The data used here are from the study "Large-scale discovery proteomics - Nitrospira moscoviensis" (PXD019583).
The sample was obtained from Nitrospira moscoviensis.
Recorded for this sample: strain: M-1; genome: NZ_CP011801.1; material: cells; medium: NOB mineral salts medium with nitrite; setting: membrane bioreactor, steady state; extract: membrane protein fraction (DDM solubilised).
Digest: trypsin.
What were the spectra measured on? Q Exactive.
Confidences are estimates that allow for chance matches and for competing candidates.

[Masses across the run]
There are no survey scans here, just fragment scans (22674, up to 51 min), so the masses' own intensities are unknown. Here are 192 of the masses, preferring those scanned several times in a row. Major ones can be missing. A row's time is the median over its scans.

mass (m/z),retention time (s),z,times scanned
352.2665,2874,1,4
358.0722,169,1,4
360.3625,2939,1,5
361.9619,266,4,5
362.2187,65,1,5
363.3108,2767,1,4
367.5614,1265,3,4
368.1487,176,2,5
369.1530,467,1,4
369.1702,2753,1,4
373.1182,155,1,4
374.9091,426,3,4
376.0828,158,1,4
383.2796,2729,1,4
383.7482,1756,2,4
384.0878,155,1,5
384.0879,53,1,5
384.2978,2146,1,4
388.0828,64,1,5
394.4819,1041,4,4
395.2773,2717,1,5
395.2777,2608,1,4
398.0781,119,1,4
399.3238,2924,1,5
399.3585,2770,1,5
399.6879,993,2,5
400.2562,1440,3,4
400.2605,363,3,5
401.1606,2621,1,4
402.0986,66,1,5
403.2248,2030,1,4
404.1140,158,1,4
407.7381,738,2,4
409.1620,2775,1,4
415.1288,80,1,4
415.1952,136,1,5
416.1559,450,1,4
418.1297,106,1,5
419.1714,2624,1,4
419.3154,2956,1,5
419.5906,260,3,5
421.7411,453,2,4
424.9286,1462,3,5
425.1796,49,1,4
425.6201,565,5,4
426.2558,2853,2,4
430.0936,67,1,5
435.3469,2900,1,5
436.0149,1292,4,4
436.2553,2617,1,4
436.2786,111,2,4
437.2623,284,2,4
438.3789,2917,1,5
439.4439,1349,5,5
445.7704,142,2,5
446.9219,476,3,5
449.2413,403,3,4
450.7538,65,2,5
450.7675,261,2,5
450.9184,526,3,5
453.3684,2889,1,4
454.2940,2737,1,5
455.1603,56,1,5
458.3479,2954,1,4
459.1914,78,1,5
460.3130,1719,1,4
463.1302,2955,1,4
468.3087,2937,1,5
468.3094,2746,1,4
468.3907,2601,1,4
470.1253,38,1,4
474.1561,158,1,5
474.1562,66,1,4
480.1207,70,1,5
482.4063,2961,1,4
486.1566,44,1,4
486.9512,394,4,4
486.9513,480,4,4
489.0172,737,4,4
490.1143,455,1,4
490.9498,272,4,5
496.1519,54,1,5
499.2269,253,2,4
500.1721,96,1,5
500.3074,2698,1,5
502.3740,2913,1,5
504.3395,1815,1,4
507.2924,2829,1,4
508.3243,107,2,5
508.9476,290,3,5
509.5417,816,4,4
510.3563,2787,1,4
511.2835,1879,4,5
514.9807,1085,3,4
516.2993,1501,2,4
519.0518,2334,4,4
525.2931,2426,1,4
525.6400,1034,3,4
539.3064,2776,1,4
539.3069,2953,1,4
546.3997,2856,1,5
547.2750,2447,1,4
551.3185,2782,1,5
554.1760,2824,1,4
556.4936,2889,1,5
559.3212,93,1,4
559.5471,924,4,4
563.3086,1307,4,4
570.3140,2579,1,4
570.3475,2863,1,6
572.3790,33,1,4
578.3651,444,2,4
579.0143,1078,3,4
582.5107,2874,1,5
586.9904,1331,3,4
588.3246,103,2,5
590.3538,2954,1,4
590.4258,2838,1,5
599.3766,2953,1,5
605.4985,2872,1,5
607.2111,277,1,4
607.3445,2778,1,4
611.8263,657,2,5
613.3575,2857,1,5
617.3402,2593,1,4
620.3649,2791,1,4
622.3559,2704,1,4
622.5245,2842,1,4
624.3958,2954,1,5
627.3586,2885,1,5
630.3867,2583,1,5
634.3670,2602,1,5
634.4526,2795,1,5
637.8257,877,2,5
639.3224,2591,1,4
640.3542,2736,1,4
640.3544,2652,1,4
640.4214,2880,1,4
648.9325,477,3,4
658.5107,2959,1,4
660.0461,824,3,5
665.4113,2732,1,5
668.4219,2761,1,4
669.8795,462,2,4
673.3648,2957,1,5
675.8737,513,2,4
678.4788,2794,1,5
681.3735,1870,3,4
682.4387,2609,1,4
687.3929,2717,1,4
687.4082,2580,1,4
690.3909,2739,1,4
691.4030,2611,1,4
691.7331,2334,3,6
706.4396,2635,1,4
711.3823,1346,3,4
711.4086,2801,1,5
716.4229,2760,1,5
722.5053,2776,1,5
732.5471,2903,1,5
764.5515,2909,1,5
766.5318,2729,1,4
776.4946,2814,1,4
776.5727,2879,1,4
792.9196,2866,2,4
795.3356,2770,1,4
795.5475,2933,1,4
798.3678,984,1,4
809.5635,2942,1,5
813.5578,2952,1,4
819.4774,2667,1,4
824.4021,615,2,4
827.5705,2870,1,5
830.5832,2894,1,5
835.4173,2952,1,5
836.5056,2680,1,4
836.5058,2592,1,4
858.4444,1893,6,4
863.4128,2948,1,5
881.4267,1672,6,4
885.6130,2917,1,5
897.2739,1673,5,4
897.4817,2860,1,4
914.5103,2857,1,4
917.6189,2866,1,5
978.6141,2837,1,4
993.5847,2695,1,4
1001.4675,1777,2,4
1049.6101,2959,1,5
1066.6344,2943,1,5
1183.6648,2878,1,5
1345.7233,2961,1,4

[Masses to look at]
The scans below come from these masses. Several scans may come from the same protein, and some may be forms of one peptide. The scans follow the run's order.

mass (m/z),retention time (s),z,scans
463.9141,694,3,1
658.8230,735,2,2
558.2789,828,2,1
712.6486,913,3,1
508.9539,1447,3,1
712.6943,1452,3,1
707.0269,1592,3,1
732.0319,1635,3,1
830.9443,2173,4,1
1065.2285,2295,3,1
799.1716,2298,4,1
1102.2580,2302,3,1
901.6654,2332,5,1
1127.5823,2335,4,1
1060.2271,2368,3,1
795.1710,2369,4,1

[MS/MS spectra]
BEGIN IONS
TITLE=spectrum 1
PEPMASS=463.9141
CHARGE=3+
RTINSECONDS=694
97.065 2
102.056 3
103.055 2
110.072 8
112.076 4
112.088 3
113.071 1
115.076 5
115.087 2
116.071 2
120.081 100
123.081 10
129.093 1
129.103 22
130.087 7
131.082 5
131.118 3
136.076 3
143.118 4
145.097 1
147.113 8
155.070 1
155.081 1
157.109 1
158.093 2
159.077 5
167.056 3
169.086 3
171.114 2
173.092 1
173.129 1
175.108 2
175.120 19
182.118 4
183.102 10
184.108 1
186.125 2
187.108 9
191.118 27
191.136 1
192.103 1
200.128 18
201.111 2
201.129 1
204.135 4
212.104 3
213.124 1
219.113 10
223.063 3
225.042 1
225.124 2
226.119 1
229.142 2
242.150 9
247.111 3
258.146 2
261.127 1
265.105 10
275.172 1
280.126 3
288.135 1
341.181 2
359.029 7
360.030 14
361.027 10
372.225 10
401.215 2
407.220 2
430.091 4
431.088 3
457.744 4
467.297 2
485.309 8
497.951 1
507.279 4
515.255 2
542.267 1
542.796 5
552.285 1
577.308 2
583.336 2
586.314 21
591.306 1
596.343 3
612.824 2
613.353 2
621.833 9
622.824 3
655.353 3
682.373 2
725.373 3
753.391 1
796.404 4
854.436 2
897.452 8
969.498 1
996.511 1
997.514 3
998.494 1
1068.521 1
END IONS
Potential peptides:
#1 FASAVTAARNPER [secure]
Identified fragments: 102.056: imm(E); 112.088: imm(R-NH3); 120.081: imm(F); 131.082: int AS-CO; 143.118: int AV-CO; 145.097: int TA-CO; 155.081: int TA-H2O; 157.109: y1-H2O+; 158.093: y1-NH3+; 159.077: int AS; 171.114: int AV; 173.092: int TA; 175.120: y1+; 184.108: int NP-CO; 191.118: a2+; 192.103: y3-H2O++; 201.111: y3++; 212.104: int NP; 219.113: b2+; 258.146: int SAV; 288.135: b3-H2O+; 401.215: y3+; 407.220: y7++; 457.744: y8++; 507.279: y9++; 515.255: y4+; 542.796: y10++; 586.314: y11++; 612.824: y12-H2O++; 621.833: y12++; 725.373: y6-NH3+; 796.404: y7-NH3+; 897.452: y8-NH3+

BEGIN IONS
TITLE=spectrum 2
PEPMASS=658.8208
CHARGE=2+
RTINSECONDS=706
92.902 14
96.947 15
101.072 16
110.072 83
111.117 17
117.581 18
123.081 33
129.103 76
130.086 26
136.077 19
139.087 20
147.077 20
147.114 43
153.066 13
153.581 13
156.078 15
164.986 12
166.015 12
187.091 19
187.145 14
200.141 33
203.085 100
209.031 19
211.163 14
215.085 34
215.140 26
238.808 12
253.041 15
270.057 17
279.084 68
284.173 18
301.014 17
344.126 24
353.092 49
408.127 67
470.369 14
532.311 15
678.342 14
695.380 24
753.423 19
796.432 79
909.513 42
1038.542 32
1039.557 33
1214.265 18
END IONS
Potential peptides:
#1 M[Oxidation]MEITYTRKQ [favoured]
#2 MM[Oxidation]EITYTRKQ [outside chance]
Too few site-determining ions to place the modification firmly.
Identified fragments, assuming the first: 101.072: imm(Q); 136.077: imm(Y); 147.077: y1+; 215.085: b2-CH4SO+; 279.084: b2+; 344.126: b3-CH4SO+; 408.127: b3+; 532.311: y4+; 695.380: y5+; 796.432: y6+; 909.513: y7+; 1038.542: y8+

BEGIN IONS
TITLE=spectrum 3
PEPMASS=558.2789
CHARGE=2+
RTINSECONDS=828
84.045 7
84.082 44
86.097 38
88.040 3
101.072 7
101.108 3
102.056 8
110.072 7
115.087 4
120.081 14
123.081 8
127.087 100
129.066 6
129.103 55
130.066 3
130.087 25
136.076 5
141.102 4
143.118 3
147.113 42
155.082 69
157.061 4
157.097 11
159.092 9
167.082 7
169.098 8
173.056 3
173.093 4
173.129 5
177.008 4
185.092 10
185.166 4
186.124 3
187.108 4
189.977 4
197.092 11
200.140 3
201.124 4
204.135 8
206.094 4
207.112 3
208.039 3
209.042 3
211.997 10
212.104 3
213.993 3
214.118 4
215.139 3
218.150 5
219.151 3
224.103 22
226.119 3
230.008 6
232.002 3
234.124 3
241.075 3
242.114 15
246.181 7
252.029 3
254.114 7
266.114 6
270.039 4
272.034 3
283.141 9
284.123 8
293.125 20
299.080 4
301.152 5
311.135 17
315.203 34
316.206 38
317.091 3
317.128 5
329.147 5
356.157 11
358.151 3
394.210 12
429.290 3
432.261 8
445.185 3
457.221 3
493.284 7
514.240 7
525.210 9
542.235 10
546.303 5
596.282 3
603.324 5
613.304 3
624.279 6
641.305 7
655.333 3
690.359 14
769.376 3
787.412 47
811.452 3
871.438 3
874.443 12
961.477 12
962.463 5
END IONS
Potential peptides:
#1 GPSSPSGNWVK [secure]
Identified fragments: 84.082: imm(K-NH3); 101.108: imm(K); 127.087: a2+; 129.103: y1-H2O+; 130.087: y1-NH3+; 147.113: y1+; 155.082: b2+; 157.097: int PS-CO; 159.092: imm(W); 167.082: int PS-H2O; 185.092: int PS; 214.118: a3+; 224.103: b3-H2O+; 242.114: b3+; 246.181: y2+; 301.152: a4+; 311.135: b4-H2O+; 329.147: b4+; 356.157: int PSGN; 358.151: int GNW; 394.210: y7++; 432.261: y3+; 445.185: int SGNW; 457.221: int GNWV; 542.235: int PSGNW; 546.303: y4+; 603.324: y5+; 641.305: int PSGNWV; 690.359: y6+; 787.412: y7+; 874.443: y8+; 961.477: y9+

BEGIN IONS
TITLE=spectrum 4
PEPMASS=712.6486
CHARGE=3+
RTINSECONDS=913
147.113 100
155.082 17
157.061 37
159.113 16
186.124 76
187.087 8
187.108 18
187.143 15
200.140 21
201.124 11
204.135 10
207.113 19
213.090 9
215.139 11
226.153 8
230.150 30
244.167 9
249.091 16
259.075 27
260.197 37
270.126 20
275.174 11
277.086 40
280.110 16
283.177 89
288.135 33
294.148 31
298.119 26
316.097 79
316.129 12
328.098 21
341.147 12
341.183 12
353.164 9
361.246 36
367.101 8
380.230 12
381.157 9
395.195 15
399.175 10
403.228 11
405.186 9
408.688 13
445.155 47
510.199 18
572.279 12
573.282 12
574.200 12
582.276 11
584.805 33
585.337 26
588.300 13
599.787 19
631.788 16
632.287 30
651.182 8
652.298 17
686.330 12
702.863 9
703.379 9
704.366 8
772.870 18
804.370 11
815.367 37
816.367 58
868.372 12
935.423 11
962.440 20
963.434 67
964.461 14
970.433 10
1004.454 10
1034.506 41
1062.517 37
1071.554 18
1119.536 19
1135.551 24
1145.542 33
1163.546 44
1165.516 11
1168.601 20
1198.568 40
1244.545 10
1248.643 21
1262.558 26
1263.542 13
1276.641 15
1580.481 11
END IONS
Potential peptides:
#1 EWM[Oxidation]EPGKPPAESEGTAEM[Oxidation]K [probable]
Identified fragments: 147.113: y1+; 230.150: y2-CH4SO+; 288.135: a2+; 294.148: y2+; 298.119: b2-H2O+; 316.129: b2+; 405.186: y3-H2O+; 445.155: b3-H2O+; 574.200: b4-H2O+; 588.300: y6-CH4SO+; 599.787: y12-CH4SO++; 631.788: y12++; 652.298: y6+; 772.870: y15++; 804.370: y8-CH4SO+; 868.372: y8+; 1004.454: y10-CH4SO+; 1165.516: y11+; 1198.568: y12-CH4SO+; 1244.545: y12-H2O+; 1262.558: y12+

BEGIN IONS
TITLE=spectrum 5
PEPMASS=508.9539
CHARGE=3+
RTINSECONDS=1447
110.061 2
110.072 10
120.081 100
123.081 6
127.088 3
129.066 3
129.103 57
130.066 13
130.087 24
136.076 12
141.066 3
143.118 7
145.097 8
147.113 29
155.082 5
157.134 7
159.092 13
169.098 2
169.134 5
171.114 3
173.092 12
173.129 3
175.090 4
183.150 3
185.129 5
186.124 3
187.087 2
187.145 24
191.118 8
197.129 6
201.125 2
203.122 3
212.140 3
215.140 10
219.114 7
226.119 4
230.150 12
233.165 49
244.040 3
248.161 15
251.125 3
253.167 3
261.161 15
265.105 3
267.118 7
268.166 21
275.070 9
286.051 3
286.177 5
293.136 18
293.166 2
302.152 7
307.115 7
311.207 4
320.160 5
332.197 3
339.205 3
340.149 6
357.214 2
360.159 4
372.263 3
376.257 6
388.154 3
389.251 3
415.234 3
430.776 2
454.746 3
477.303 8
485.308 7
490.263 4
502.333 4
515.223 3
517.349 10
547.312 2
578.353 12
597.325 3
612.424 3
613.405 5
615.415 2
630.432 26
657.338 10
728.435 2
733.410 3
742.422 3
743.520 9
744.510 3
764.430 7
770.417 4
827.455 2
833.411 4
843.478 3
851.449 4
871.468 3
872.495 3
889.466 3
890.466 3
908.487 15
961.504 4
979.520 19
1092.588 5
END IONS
Potential peptides:
#1 LFATLAGSWTTKTK [secure]
Identified fragments: 120.081: imm(F); 129.066: int AG; 129.103: y1-H2O+; 130.087: y1-NH3+; 145.097: int AT-CO; 147.113: y1+; 155.082: int AT-H2O; 157.134: int LA-CO; 159.092: imm(W); 173.092: int AT; 185.129: int LA; 187.145: int TL-CO; 191.118: int FA-CO; 197.129: int TL-H2O; 215.140: int TL; 219.114: int FA; 230.150: y2-H2O+; 233.165: a2+; 248.161: y2+; 261.161: b2+; 268.166: int ATL-H2O; 286.177: int ATL; 302.152: int FAT-H2O; 320.160: int FAT; 332.197: b3+; 357.214: int ATLA; 376.257: y3+; 415.234: b4-H2O+; 454.746: y8++; 477.303: y4+; 490.263: y9++; 578.353: y5+; 597.325: y11++; 764.430: y6+; 890.466: y8-H2O+; 908.487: y8+; 961.504: y9-H2O+; 979.520: y9+

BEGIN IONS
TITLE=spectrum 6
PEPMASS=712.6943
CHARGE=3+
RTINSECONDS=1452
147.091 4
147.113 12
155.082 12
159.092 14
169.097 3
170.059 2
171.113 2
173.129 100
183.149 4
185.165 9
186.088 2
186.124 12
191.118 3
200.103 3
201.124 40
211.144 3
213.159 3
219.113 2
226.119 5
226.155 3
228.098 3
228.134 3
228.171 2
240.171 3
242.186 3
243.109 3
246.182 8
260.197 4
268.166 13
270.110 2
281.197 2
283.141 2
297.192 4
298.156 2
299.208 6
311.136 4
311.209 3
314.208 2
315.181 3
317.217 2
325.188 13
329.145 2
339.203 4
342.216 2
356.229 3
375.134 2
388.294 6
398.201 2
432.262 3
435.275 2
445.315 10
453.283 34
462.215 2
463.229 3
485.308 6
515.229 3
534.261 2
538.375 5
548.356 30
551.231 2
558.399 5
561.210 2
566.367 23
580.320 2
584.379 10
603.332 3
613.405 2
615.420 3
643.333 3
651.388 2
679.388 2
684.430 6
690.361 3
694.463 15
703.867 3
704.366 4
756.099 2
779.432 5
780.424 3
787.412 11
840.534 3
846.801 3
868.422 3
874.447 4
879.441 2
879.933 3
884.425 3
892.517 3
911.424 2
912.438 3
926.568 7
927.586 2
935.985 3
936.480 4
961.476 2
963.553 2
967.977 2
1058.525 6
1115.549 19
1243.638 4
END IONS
Potential peptides:
#1 TVLSGTM[Oxidation]WKGPSSPSGNWVK selected as M+1 [secure]
Identified fragments: 147.113: y1+; 159.092: imm(W); 173.129: a2+; 201.124: b2+; 228.171: y2-H2O+; 246.182: y2+; 314.208: b3+; 329.145: int GPSS; 432.262: y3+; 462.215: int M[Oxidation]WK; 603.332: y5+; 690.361: y6+; 787.412: y7+; 874.447: y8+; 961.476: y9+; 967.977: y18++; 1058.525: y10+; 1115.549: y11+; 1243.638: y12+

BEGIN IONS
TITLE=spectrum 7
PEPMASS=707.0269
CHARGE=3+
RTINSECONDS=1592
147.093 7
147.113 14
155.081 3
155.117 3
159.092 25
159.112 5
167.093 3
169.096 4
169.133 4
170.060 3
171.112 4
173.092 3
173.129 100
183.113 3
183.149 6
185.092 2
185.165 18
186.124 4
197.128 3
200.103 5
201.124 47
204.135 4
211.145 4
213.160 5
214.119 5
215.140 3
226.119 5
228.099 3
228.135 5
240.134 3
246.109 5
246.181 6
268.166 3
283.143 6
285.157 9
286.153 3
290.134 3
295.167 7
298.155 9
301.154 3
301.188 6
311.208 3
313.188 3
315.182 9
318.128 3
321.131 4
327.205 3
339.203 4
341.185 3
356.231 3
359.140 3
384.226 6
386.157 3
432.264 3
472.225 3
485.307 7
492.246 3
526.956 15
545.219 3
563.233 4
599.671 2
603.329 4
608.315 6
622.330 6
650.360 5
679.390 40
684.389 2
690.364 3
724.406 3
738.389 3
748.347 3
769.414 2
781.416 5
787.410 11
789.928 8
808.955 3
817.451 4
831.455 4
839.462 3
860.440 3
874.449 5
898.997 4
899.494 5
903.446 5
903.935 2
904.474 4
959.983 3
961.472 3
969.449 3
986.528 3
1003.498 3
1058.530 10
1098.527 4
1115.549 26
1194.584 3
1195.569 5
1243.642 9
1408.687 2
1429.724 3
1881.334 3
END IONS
Compared with scan 3, the neutral mass is about 1003.52 Da heavier. Shared peaks include scan 3's y1+, y2+, y3+, y5+, y6+, y7+, y8+ and y9+.
Potential peptides:
#1 TVLSGTMWKGPSSPSGNWVK [secure]
Identified fragments: 147.113: y1+; 155.081: int GP; 159.092: imm(W); 173.129: a2+; 183.113: b2-H2O+; 185.092: int PS; 185.165: int VL-CO; 186.124: int KG; 201.124: b2+; 213.160: int VL; 228.099: int SGT-H2O; 246.109: int SGT; 246.181: y2+; 290.134: int MW-CO; 315.182: int WK; 318.128: int MW; 432.264: y3+; 603.329: y5+; 622.330: y12++; 690.364: y6+; 769.414: y7-H2O+; 787.410: y7+; 874.449: y8+; 903.446: y17++; 959.983: y18++; 961.472: y9+; 986.528: b9-H2O+; 1058.530: y10+; 1098.527: y11-NH3+; 1115.549: y11+; 1243.642: y12+; 1429.724: b14+

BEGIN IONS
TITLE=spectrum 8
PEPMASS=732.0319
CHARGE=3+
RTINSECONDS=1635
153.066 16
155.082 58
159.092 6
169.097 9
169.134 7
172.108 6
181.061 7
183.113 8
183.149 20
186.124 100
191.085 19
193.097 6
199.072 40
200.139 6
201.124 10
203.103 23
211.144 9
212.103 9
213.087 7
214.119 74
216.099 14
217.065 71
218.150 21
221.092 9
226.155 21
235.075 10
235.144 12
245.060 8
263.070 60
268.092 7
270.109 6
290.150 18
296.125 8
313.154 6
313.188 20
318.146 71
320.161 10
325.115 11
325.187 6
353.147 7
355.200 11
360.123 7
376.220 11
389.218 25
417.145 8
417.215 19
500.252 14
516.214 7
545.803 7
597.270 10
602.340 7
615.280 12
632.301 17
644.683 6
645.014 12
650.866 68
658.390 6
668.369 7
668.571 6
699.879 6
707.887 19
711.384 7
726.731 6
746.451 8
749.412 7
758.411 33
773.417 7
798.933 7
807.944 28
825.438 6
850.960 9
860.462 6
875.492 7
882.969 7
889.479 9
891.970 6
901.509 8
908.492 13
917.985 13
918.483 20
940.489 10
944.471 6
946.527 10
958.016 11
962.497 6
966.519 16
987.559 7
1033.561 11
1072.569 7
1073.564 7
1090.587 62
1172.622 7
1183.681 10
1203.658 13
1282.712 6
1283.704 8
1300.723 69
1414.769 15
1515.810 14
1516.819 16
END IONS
Potential peptides:
#1 M[Oxidation]DPGYVTNPIGSAERTLGTAK [secure]
Identified fragments: 199.072: b2-CH4SO+; 200.139: y2-H2O+; 201.124: y2-NH3+; 216.099: int GSA; 218.150: y2+; 235.075: a2+; 245.060: b2-H2O+; 263.070: b2+; 270.109: int DPG; 296.125: b3-CH4SO+; 318.146: int PGY; 320.161: int GYV; 325.187: int NPI; 353.147: b4-CH4SO+; 355.200: int PIGS; 360.123: b3+; 376.220: y4+; 417.145: b4+; 417.215: int PGYV; 545.803: y11++; 602.340: y12++; 615.280: b6-CH4SO+; 632.301: int PGYVTN; 644.683: y19+++; 645.014: y19+++ isotope; 650.866: y13++; 707.887: y14++; 746.451: y7+; 749.412: y15-H2O++; 758.411: y15++; 798.933: y16-H2O++; 807.944: y16++; 875.492: y8+; 889.479: y17++; 917.985: y18++; 918.483: y18++ isotope; 946.527: y9+; 966.519: y19++; 1033.561: y10+; 1072.569: y11-H2O+; 1073.564: y11-NH3+; 1090.587: y11+; 1203.658: y12+; 1282.712: y13-H2O+; 1283.704: y13-NH3+; 1300.723: y13+; 1414.769: y14+; 1515.810: y15+; 1516.819: y15+ isotope

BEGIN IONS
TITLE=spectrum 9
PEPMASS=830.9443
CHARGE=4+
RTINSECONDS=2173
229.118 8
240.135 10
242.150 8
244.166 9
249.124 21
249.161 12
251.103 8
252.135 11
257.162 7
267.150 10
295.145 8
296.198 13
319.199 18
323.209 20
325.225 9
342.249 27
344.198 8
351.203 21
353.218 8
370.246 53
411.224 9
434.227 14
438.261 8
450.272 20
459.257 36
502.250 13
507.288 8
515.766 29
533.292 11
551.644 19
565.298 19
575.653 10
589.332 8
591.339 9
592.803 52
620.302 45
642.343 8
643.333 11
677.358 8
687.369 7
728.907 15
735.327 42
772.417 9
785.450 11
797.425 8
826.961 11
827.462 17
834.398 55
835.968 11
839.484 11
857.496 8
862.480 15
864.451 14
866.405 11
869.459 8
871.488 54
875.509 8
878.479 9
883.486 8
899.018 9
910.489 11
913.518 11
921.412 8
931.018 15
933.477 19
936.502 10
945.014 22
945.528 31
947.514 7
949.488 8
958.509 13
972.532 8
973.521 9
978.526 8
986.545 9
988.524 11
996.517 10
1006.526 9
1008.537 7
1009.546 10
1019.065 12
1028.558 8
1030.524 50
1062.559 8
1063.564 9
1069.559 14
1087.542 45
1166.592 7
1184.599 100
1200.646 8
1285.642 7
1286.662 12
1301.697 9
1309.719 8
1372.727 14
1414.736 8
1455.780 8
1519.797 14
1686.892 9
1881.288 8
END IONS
Potential peptides:
#1 KAGIPLTQTRVGSM[Oxidation]LTAFFTPGPVVDWDTAK [secure]
Identified fragments: 240.135: b3-NH3+; 242.150: int AGI; 249.124: int FT; 252.135: int PGP; 257.162: b3+; 267.150: int FF-CO; 295.145: int FF; 296.198: int PVV; 319.199: y3+; 342.249: a4+; 351.203: int PGPV; 353.218: b4-NH3+; 370.246: b4+; 411.224: int PVVD; 434.227: y4+; 450.272: b5-NH3+; 515.766: y9++; 565.298: int PGPVVD; 592.803: y11++; 620.302: y5+; 643.333: y12++; 728.907: b14++; 735.327: y6+; 785.450: b15++; 826.961: b16-H2O++; 827.462: b16-NH3++; 834.398: y7+; 835.968: b16++; 862.480: b17-H2O++; 871.488: b17++; 933.477: y8+; 936.502: b18-NH3++; 945.014: b18++; 1009.546: b19-H2O++; 1030.524: y9+; 1087.542: y10+; 1166.592: y11-H2O+; 1184.599: y11+; 1285.642: y12+

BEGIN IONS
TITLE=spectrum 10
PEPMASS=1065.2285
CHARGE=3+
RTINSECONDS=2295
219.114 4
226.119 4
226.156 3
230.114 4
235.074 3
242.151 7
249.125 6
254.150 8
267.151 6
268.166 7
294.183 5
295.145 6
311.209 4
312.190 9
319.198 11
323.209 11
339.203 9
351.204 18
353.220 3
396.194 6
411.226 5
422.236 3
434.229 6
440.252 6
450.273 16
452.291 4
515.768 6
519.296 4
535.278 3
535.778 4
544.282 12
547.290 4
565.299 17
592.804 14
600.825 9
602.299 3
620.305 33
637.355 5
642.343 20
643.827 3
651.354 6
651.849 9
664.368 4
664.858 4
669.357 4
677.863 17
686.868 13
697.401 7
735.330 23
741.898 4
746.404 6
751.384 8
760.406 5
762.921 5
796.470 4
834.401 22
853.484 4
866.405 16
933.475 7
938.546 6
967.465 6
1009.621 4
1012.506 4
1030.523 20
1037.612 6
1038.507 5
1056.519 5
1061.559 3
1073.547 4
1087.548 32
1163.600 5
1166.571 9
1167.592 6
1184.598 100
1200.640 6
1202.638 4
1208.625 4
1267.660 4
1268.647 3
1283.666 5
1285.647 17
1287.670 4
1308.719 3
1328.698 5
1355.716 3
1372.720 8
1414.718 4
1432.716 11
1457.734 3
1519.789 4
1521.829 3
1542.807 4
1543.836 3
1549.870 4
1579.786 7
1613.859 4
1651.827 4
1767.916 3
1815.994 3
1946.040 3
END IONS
Potential peptides:
#1 AGIPLTQTRVGSM[Oxidation]LTAFFTPGPVVDWDTAK selected as M+1 [secure]
Identified fragments: 219.114: int AF; 230.114: int TQ; 235.074: int SM[Oxidation]; 242.151: b3+; 249.125: int FT; 254.150: int GPV; 267.151: int FF-CO; 268.166: int GIP; 294.183: int PLT-H2O; 295.145: int FF; 311.209: a4+; 312.190: int PLT; 319.198: y3+; 339.203: b4+; 351.204: int PGPV; 353.220: int GPVV; 396.194: int FFT; 411.226: int PVVD; 434.229: y4+; 440.252: int PLTQ; 450.273: int PGPVV; 452.291: b5+; 515.768: y9++; 535.278: y10-H2O++; 535.778: y10-H2O++ isotope; 544.282: y10++; 565.299: int PGPVVD; 592.804: y11++; 602.299: y5-H2O+; 620.305: y5+; 664.368: b7-NH3+; 664.858: b13++; 697.401: int PLTQTR; 735.330: y6+; 762.921: b15-H2O++; 834.401: y7+; 933.475: y8+; 938.546: b9+; 1009.621: a10+; 1012.506: y9-H2O+; 1030.523: y9+; 1037.612: b10+; 1073.547: b21-NH3++; 1087.548: y10+; 1166.571: y11-H2O+; 1184.598: y11+; 1285.647: y12+; 1328.698: b13+; 1414.718: y13-H2O+; 1432.716: y13+; 1549.870: b16-CH4SO+; 1579.786: y14+; 1613.859: b16+

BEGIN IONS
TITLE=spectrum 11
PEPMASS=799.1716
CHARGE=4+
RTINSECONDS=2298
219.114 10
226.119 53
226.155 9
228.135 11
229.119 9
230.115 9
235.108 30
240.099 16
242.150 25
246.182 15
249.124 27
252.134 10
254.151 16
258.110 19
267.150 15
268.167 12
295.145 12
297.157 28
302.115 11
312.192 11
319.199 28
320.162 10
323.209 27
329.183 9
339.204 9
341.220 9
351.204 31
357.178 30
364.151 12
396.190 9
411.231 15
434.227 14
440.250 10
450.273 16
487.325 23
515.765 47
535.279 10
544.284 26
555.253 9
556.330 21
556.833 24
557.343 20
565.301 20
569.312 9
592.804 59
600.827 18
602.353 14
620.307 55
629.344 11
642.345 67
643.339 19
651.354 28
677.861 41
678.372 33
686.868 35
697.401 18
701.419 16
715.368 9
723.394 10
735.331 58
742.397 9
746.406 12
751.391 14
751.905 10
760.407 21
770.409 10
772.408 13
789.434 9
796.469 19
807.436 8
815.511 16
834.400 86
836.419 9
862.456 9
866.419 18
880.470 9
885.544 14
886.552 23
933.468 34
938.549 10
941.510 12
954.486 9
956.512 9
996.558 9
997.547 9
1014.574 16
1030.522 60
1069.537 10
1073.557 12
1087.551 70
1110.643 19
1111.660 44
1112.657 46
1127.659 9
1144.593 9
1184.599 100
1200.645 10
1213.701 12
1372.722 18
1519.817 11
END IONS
Potential peptides:
#1 AGIPLTQTRVGSM[Oxidation]LTAFFTPGPVVDWDTAK selected as M+1 [probable]
Identified fragments: 242.150: b3+; 252.134: int PGP; 254.151: int GPV; 268.167: int GIP; 312.192: int PLT; 319.199: y3+; 320.162: int TAF; 339.204: b4+; 351.204: int PGPV; 396.190: int FFT; 434.227: y4+; 440.250: int PLTQ; 450.273: int PGPVV; 515.765: y9++; 544.284: y10++; 565.301: int PGPVVD; 592.804: y11++; 620.307: y5+; 697.401: int PLTQTR; 735.331: y6+; 807.436: b16++; 834.400: y7+; 933.468: y8+; 938.549: b9+; 1030.522: y9+; 1069.537: y10-H2O+; 1073.557: b21-NH3++; 1087.551: y10+; 1184.599: y11+

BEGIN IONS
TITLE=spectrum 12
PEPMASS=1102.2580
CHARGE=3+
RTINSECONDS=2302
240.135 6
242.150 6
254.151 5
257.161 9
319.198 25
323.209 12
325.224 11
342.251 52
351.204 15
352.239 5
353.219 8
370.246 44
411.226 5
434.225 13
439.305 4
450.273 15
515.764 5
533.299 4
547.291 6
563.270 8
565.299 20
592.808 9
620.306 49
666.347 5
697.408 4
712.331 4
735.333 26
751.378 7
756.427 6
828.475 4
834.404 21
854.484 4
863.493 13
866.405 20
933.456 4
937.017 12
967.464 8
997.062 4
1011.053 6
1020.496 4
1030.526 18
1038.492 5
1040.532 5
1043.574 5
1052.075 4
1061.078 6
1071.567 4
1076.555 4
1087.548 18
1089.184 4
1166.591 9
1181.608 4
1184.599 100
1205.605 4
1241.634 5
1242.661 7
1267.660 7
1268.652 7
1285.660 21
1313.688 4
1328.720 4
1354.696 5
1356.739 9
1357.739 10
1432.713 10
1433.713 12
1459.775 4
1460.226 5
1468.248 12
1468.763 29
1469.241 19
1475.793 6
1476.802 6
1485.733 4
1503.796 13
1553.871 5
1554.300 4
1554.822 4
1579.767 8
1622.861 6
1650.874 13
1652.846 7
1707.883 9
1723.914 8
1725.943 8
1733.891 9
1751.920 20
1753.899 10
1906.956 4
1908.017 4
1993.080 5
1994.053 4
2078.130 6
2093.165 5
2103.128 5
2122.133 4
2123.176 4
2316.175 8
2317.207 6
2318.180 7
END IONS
Relative to scan 9, this peptide measures about 16.00 Da lighter. Shared peaks include scan 9's y7+, y8+, y9+, y9++, y10+, y11+, y11++ and y12+. Shifted by that mass, divided by the ion's charge: that scan's b17++ to 863.493, b18++ to 937.017.
Potential peptides:
#1 KAGIPLTQTRVGSMLTAFFTPGPVVDWDTAK [secure]
Identified fragments: 240.135: b3-NH3+; 242.150: int AGI; 254.151: int GPV; 257.161: b3+; 319.198: y3+; 342.251: a4+; 351.204: int PGPV; 352.239: b4-H2O+; 353.219: b4-NH3+; 370.246: b4+; 411.226: int PVVD; 434.225: y4+; 450.273: b5-NH3+; 515.764: y9++; 565.299: int PGPVVD; 592.808: y11++; 620.306: y5+; 712.331: int PVVDWD; 735.333: y6+; 834.404: y7+; 854.484: b17-H2O++; 863.493: b17++; 933.456: y8+; 937.017: b18++; 1030.526: y9+; 1052.075: b20-H2O++; 1061.078: b20++; 1087.548: y10+; 1166.591: y11-H2O+; 1184.599: y11+; 1285.660: y12+; 1354.696: y25-NH3++; 1432.713: y13+; 1433.713: y13+ isotope; 1468.248: y27++; 1553.871: b15+; 1579.767: y14+; 1725.943: b17+; 2103.128: b20-H2O+

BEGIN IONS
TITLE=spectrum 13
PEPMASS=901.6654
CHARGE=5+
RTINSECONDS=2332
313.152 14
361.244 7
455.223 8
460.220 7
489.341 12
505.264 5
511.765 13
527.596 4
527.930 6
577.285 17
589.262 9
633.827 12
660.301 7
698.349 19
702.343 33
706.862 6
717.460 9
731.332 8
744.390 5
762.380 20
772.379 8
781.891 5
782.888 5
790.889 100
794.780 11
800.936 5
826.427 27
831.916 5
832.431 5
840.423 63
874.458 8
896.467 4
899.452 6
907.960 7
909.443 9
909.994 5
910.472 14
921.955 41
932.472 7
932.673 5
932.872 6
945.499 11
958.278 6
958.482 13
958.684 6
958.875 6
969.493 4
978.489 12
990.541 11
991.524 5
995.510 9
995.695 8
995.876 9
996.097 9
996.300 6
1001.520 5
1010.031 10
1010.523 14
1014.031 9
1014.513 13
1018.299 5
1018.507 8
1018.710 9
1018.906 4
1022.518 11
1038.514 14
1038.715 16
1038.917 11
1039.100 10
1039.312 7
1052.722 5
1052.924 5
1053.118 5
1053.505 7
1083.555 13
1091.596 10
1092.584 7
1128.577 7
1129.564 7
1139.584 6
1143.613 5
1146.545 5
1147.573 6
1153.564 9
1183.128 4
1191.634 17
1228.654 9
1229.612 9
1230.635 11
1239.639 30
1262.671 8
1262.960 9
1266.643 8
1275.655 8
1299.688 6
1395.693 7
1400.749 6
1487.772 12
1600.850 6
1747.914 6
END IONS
Potential peptides:
#1 RYGTFFHLMLEQGVYLAPSQFEAAFLSTAHTSADIDKTIK [secure]
Identified fragments: 313.152: int PSQ; 361.244: y3+; 455.223: b7++; 460.220: int PSQF; 489.341: y4+; 511.765: b8++; 527.596: b13+++; 527.930: b13+++ isotope; 577.285: b9++; 589.262: int PSQFE; 633.827: b10++; 660.301: int PSQFEA; 698.349: b11++; 717.460: y6+; 744.390: y14++; 762.380: b12++; 772.379: b6+; 781.891: b13-H2O++; 790.889: b13++; 800.936: y15++; 826.427: y37^5; 831.916: b14-NH3++; 840.423: b14++; 874.458: y16++; 909.443: b7+; 909.994: y17++; 921.955: b15++; 945.499: y18++; 969.493: b16-H2O++; 978.489: b16++; 990.541: y9+; 1001.520: y19-NH3++; 1010.031: y19++; 1014.031: b17++; 1022.518: b8+; 1083.555: y20++; 1091.596: y10+; 1147.573: y21++; 1153.564: b9+; 1228.654: y11+; 1230.635: y23-H2O++; 1239.639: y23++; 1266.643: b10+; 1299.688: y12+; 1395.693: b11+; 1400.749: y13+; 1487.772: y14+; 1600.850: y15+; 1747.914: y16+

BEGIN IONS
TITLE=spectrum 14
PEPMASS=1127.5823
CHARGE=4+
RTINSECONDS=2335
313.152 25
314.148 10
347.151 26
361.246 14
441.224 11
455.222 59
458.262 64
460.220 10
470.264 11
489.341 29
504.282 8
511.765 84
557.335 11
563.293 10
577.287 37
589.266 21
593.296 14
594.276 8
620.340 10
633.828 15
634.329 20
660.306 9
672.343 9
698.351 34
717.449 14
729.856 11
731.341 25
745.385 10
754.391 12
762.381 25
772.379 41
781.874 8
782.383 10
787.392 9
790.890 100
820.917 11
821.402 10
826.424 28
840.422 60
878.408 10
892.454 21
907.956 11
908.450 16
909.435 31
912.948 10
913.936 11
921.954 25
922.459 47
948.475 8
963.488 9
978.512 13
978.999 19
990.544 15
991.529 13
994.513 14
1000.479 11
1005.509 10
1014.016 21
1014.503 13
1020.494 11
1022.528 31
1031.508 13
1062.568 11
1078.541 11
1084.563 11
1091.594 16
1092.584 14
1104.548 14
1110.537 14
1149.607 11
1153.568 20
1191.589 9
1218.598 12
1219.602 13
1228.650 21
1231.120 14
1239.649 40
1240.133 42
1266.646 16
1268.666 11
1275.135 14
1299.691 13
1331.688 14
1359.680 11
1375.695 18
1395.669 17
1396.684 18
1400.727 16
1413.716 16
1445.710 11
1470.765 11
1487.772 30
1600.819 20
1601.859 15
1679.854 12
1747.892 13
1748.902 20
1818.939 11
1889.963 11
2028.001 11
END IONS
Potential peptides:
#1 RYGTFFHLMLEQGVYLAPSQFEAAFLSTAHTSADIDKTIK selected as M+3 [probable]
Identified fragments: 313.152: int PSQ; 361.246: y3+; 455.222: b7++; 458.262: int IDKT; 460.220: int PSQF; 489.341: y4+; 511.765: b8++; 577.287: b9++; 589.266: int PSQFE; 633.828: b10++; 634.329: b10++ isotope; 698.351: b11++; 717.449: y6+; 762.381: b12++; 772.379: b6+; 781.874: b13-H2O++; 782.383: b13-NH3++; 790.890: b13++; 840.422: b14++; 909.435: b7+; 912.948: b15-H2O++; 921.954: b15++; 922.459: b15++ isotope; 978.512: b16++; 990.544: y9+; 994.513: y28+++; 1005.509: b8-NH3+; 1014.016: b17++; 1022.528: b8+; 1091.594: y10+; 1153.568: b9+; 1228.650: y11+; 1231.120: y23-NH3++; 1239.649: y23++; 1266.646: b10+; 1275.135: y24++; 1299.691: y12+; 1331.688: y25++; 1395.669: b11+; 1396.684: b11+ isotope; 1400.727: y13+; 1470.765: y14-NH3+; 1487.772: y14+; 1679.854: b14+; 1747.892: y16+; 1748.902: y16+ isotope; 1818.939: y17+; 1889.963: y18+

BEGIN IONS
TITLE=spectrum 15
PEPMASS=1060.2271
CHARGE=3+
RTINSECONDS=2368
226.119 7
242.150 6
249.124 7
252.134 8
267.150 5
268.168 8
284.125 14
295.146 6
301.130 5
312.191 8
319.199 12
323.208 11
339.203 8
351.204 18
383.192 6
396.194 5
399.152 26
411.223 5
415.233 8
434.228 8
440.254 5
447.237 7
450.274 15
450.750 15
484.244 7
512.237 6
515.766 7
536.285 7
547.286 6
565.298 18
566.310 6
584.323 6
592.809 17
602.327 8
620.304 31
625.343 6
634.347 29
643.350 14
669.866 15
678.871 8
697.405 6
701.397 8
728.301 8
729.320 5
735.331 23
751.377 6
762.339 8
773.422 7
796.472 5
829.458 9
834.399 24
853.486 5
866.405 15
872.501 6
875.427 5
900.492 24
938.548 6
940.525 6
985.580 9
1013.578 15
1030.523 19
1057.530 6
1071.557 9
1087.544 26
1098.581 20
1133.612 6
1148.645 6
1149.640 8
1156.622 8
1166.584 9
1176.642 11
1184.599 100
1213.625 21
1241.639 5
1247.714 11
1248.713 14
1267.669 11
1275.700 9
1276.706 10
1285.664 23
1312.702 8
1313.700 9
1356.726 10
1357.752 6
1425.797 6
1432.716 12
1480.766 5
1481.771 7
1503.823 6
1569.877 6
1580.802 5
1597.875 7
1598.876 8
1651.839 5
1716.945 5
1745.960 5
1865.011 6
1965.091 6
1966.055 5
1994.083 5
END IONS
Potential peptides:
#1 AGIPLTQTRVGSMLTAFFTPGPVVDWDTAK selected as M+2 [secure]
Identified fragments: 242.150: b3+; 252.134: int PGP; 268.168: int GIP; 312.191: int PLT; 319.199: y3+; 339.203: b4+; 351.204: int PGPV; 396.194: int FFT; 411.223: int PVVD; 434.228: y4+; 440.254: int PLTQ; 450.274: int PGPVV; 515.766: y9++; 565.298: int PGPVVD; 592.809: y11++; 620.304: y5+; 697.405: int PLTQTR; 735.331: y6+; 834.399: y7+; 938.548: b9+; 1030.523: y9+; 1087.544: y10+; 1166.584: y11-H2O+; 1184.599: y11+; 1312.702: b13+; 1313.700: b13+ isotope; 1425.797: b14+; 1432.716: y13+; 1569.877: a16+; 1597.875: b16+; 1598.876: b16+ isotope

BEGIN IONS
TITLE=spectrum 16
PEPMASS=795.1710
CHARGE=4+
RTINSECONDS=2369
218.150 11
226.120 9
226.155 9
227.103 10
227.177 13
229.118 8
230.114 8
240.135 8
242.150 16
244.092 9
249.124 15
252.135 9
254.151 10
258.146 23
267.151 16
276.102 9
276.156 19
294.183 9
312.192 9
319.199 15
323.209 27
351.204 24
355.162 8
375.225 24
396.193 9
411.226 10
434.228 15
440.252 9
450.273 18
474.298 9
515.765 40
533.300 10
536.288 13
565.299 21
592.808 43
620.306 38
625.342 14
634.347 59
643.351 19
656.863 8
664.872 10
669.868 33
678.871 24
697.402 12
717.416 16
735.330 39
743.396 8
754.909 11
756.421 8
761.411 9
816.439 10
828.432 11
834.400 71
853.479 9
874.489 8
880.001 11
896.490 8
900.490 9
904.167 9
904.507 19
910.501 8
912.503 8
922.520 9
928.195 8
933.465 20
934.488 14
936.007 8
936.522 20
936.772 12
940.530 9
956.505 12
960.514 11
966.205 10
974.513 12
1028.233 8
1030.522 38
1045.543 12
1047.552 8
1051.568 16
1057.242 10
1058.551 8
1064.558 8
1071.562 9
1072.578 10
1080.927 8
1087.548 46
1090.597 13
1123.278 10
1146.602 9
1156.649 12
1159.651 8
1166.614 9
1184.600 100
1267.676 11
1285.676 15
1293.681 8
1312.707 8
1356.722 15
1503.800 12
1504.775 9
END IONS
Potential peptides:
#1 AGIPLTQTRVGSMLTAFFTPGPVVDWDTAK selected as M+1 [probable]
Identified fragments: 218.150: y2+; 242.150: b3+; 252.135: int PGP; 254.151: int GPV; 276.102: int GSM; 294.183: int PLT-H2O; 312.192: int PLT; 319.199: y3+; 351.204: int PGPV; 396.193: int FFT; 411.226: int PVVD; 434.228: y4+; 440.252: int PLTQ; 450.273: int PGPVV; 515.765: y9++; 565.299: int PGPVVD; 592.808: y11++; 620.306: y5+; 656.863: b13++; 697.402: int PLTQTR; 735.330: y6+; 754.909: b15-H2O++; 834.400: y7+; 933.465: y8+; 1030.522: y9+; 1087.548: y10+; 1184.600: y11+; 1312.707: b13+

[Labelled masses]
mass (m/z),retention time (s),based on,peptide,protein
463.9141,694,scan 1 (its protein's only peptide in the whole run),FASAVTAARNPER,YokE-like PH domain-containing protein (A0A0K2G9U2) (rests on one peptide)
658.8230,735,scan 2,M[Oxidation]MEITYTRKQ (site uncertain),DUF1579 domain-containing protein (A0A0K2G7H0)
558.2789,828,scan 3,GPSSPSGNWVK,Uncharacterized protein (A0A0K2GEK4)
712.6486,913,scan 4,EWM[Oxidation]EPGKPPAESEGTAEM[Oxidation]K,DUF1579 domain-containing protein (A0A0K2G7H0)
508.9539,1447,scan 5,LFATLAGSWTTKTK,DUF1579 domain-containing protein (A0A0K2G7H0)
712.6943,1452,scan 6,TVLSGTM[Oxidation]WKGPSSPSGNWVK selected as M+1,Uncharacterized protein (A0A0K2GEK4)
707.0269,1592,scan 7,TVLSGTMWKGPSSPSGNWVK,Uncharacterized protein (A0A0K2GEK4)
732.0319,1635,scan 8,M[Oxidation]DPGYVTNPIGSAERTLGTAK,Uncharacterized protein (A0A0K2GEK4)
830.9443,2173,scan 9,KAGIPLTQTRVGSM[Oxidation]LTAFFTPGPVVDWDTAK,hemL
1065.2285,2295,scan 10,AGIPLTQTRVGSM[Oxidation]LTAFFTPGPVVDWDTAK selected as M+1,hemL
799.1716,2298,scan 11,AGIPLTQTRVGSM[Oxidation]LTAFFTPGPVVDWDTAK selected as M+1,hemL
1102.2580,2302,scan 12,KAGIPLTQTRVGSMLTAFFTPGPVVDWDTAK,hemL
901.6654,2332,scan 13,RYGTFFHLMLEQGVYLAPSQFEAAFLSTAHTSADIDKTIK,hemL
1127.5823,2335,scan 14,RYGTFFHLMLEQGVYLAPSQFEAAFLSTAHTSADIDKTIK selected as M+3,hemL
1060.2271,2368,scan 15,AGIPLTQTRVGSMLTAFFTPGPVVDWDTAK selected as M+2,hemL
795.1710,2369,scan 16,AGIPLTQTRVGSMLTAFFTPGPVVDWDTAK selected as M+1,hemL

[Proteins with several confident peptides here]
- Scans 2, 4 and 5: 3 peptides of DUF1579 domain-containing protein (NITMOv2_0449, A0A0K2G7H0). These scans cover residues 52-84 and 194-203 of its 203 residues.
- Scans 3, 6, 7 and 8: 3 peptides of Uncharacterized protein (NITMOv2_2883, A0A0K2GEK4). These scans cover residues 145-185 of its 388 residues.
- Scans 9, 10, 11, 12, 13, 14, 15 and 16: 3 peptides of Glutamate-1-semialdehyde 2,1-aminomutase (hemL, A0A0K2GJ57). These scans cover residues 343-373 and 379-418 of its 427 residues.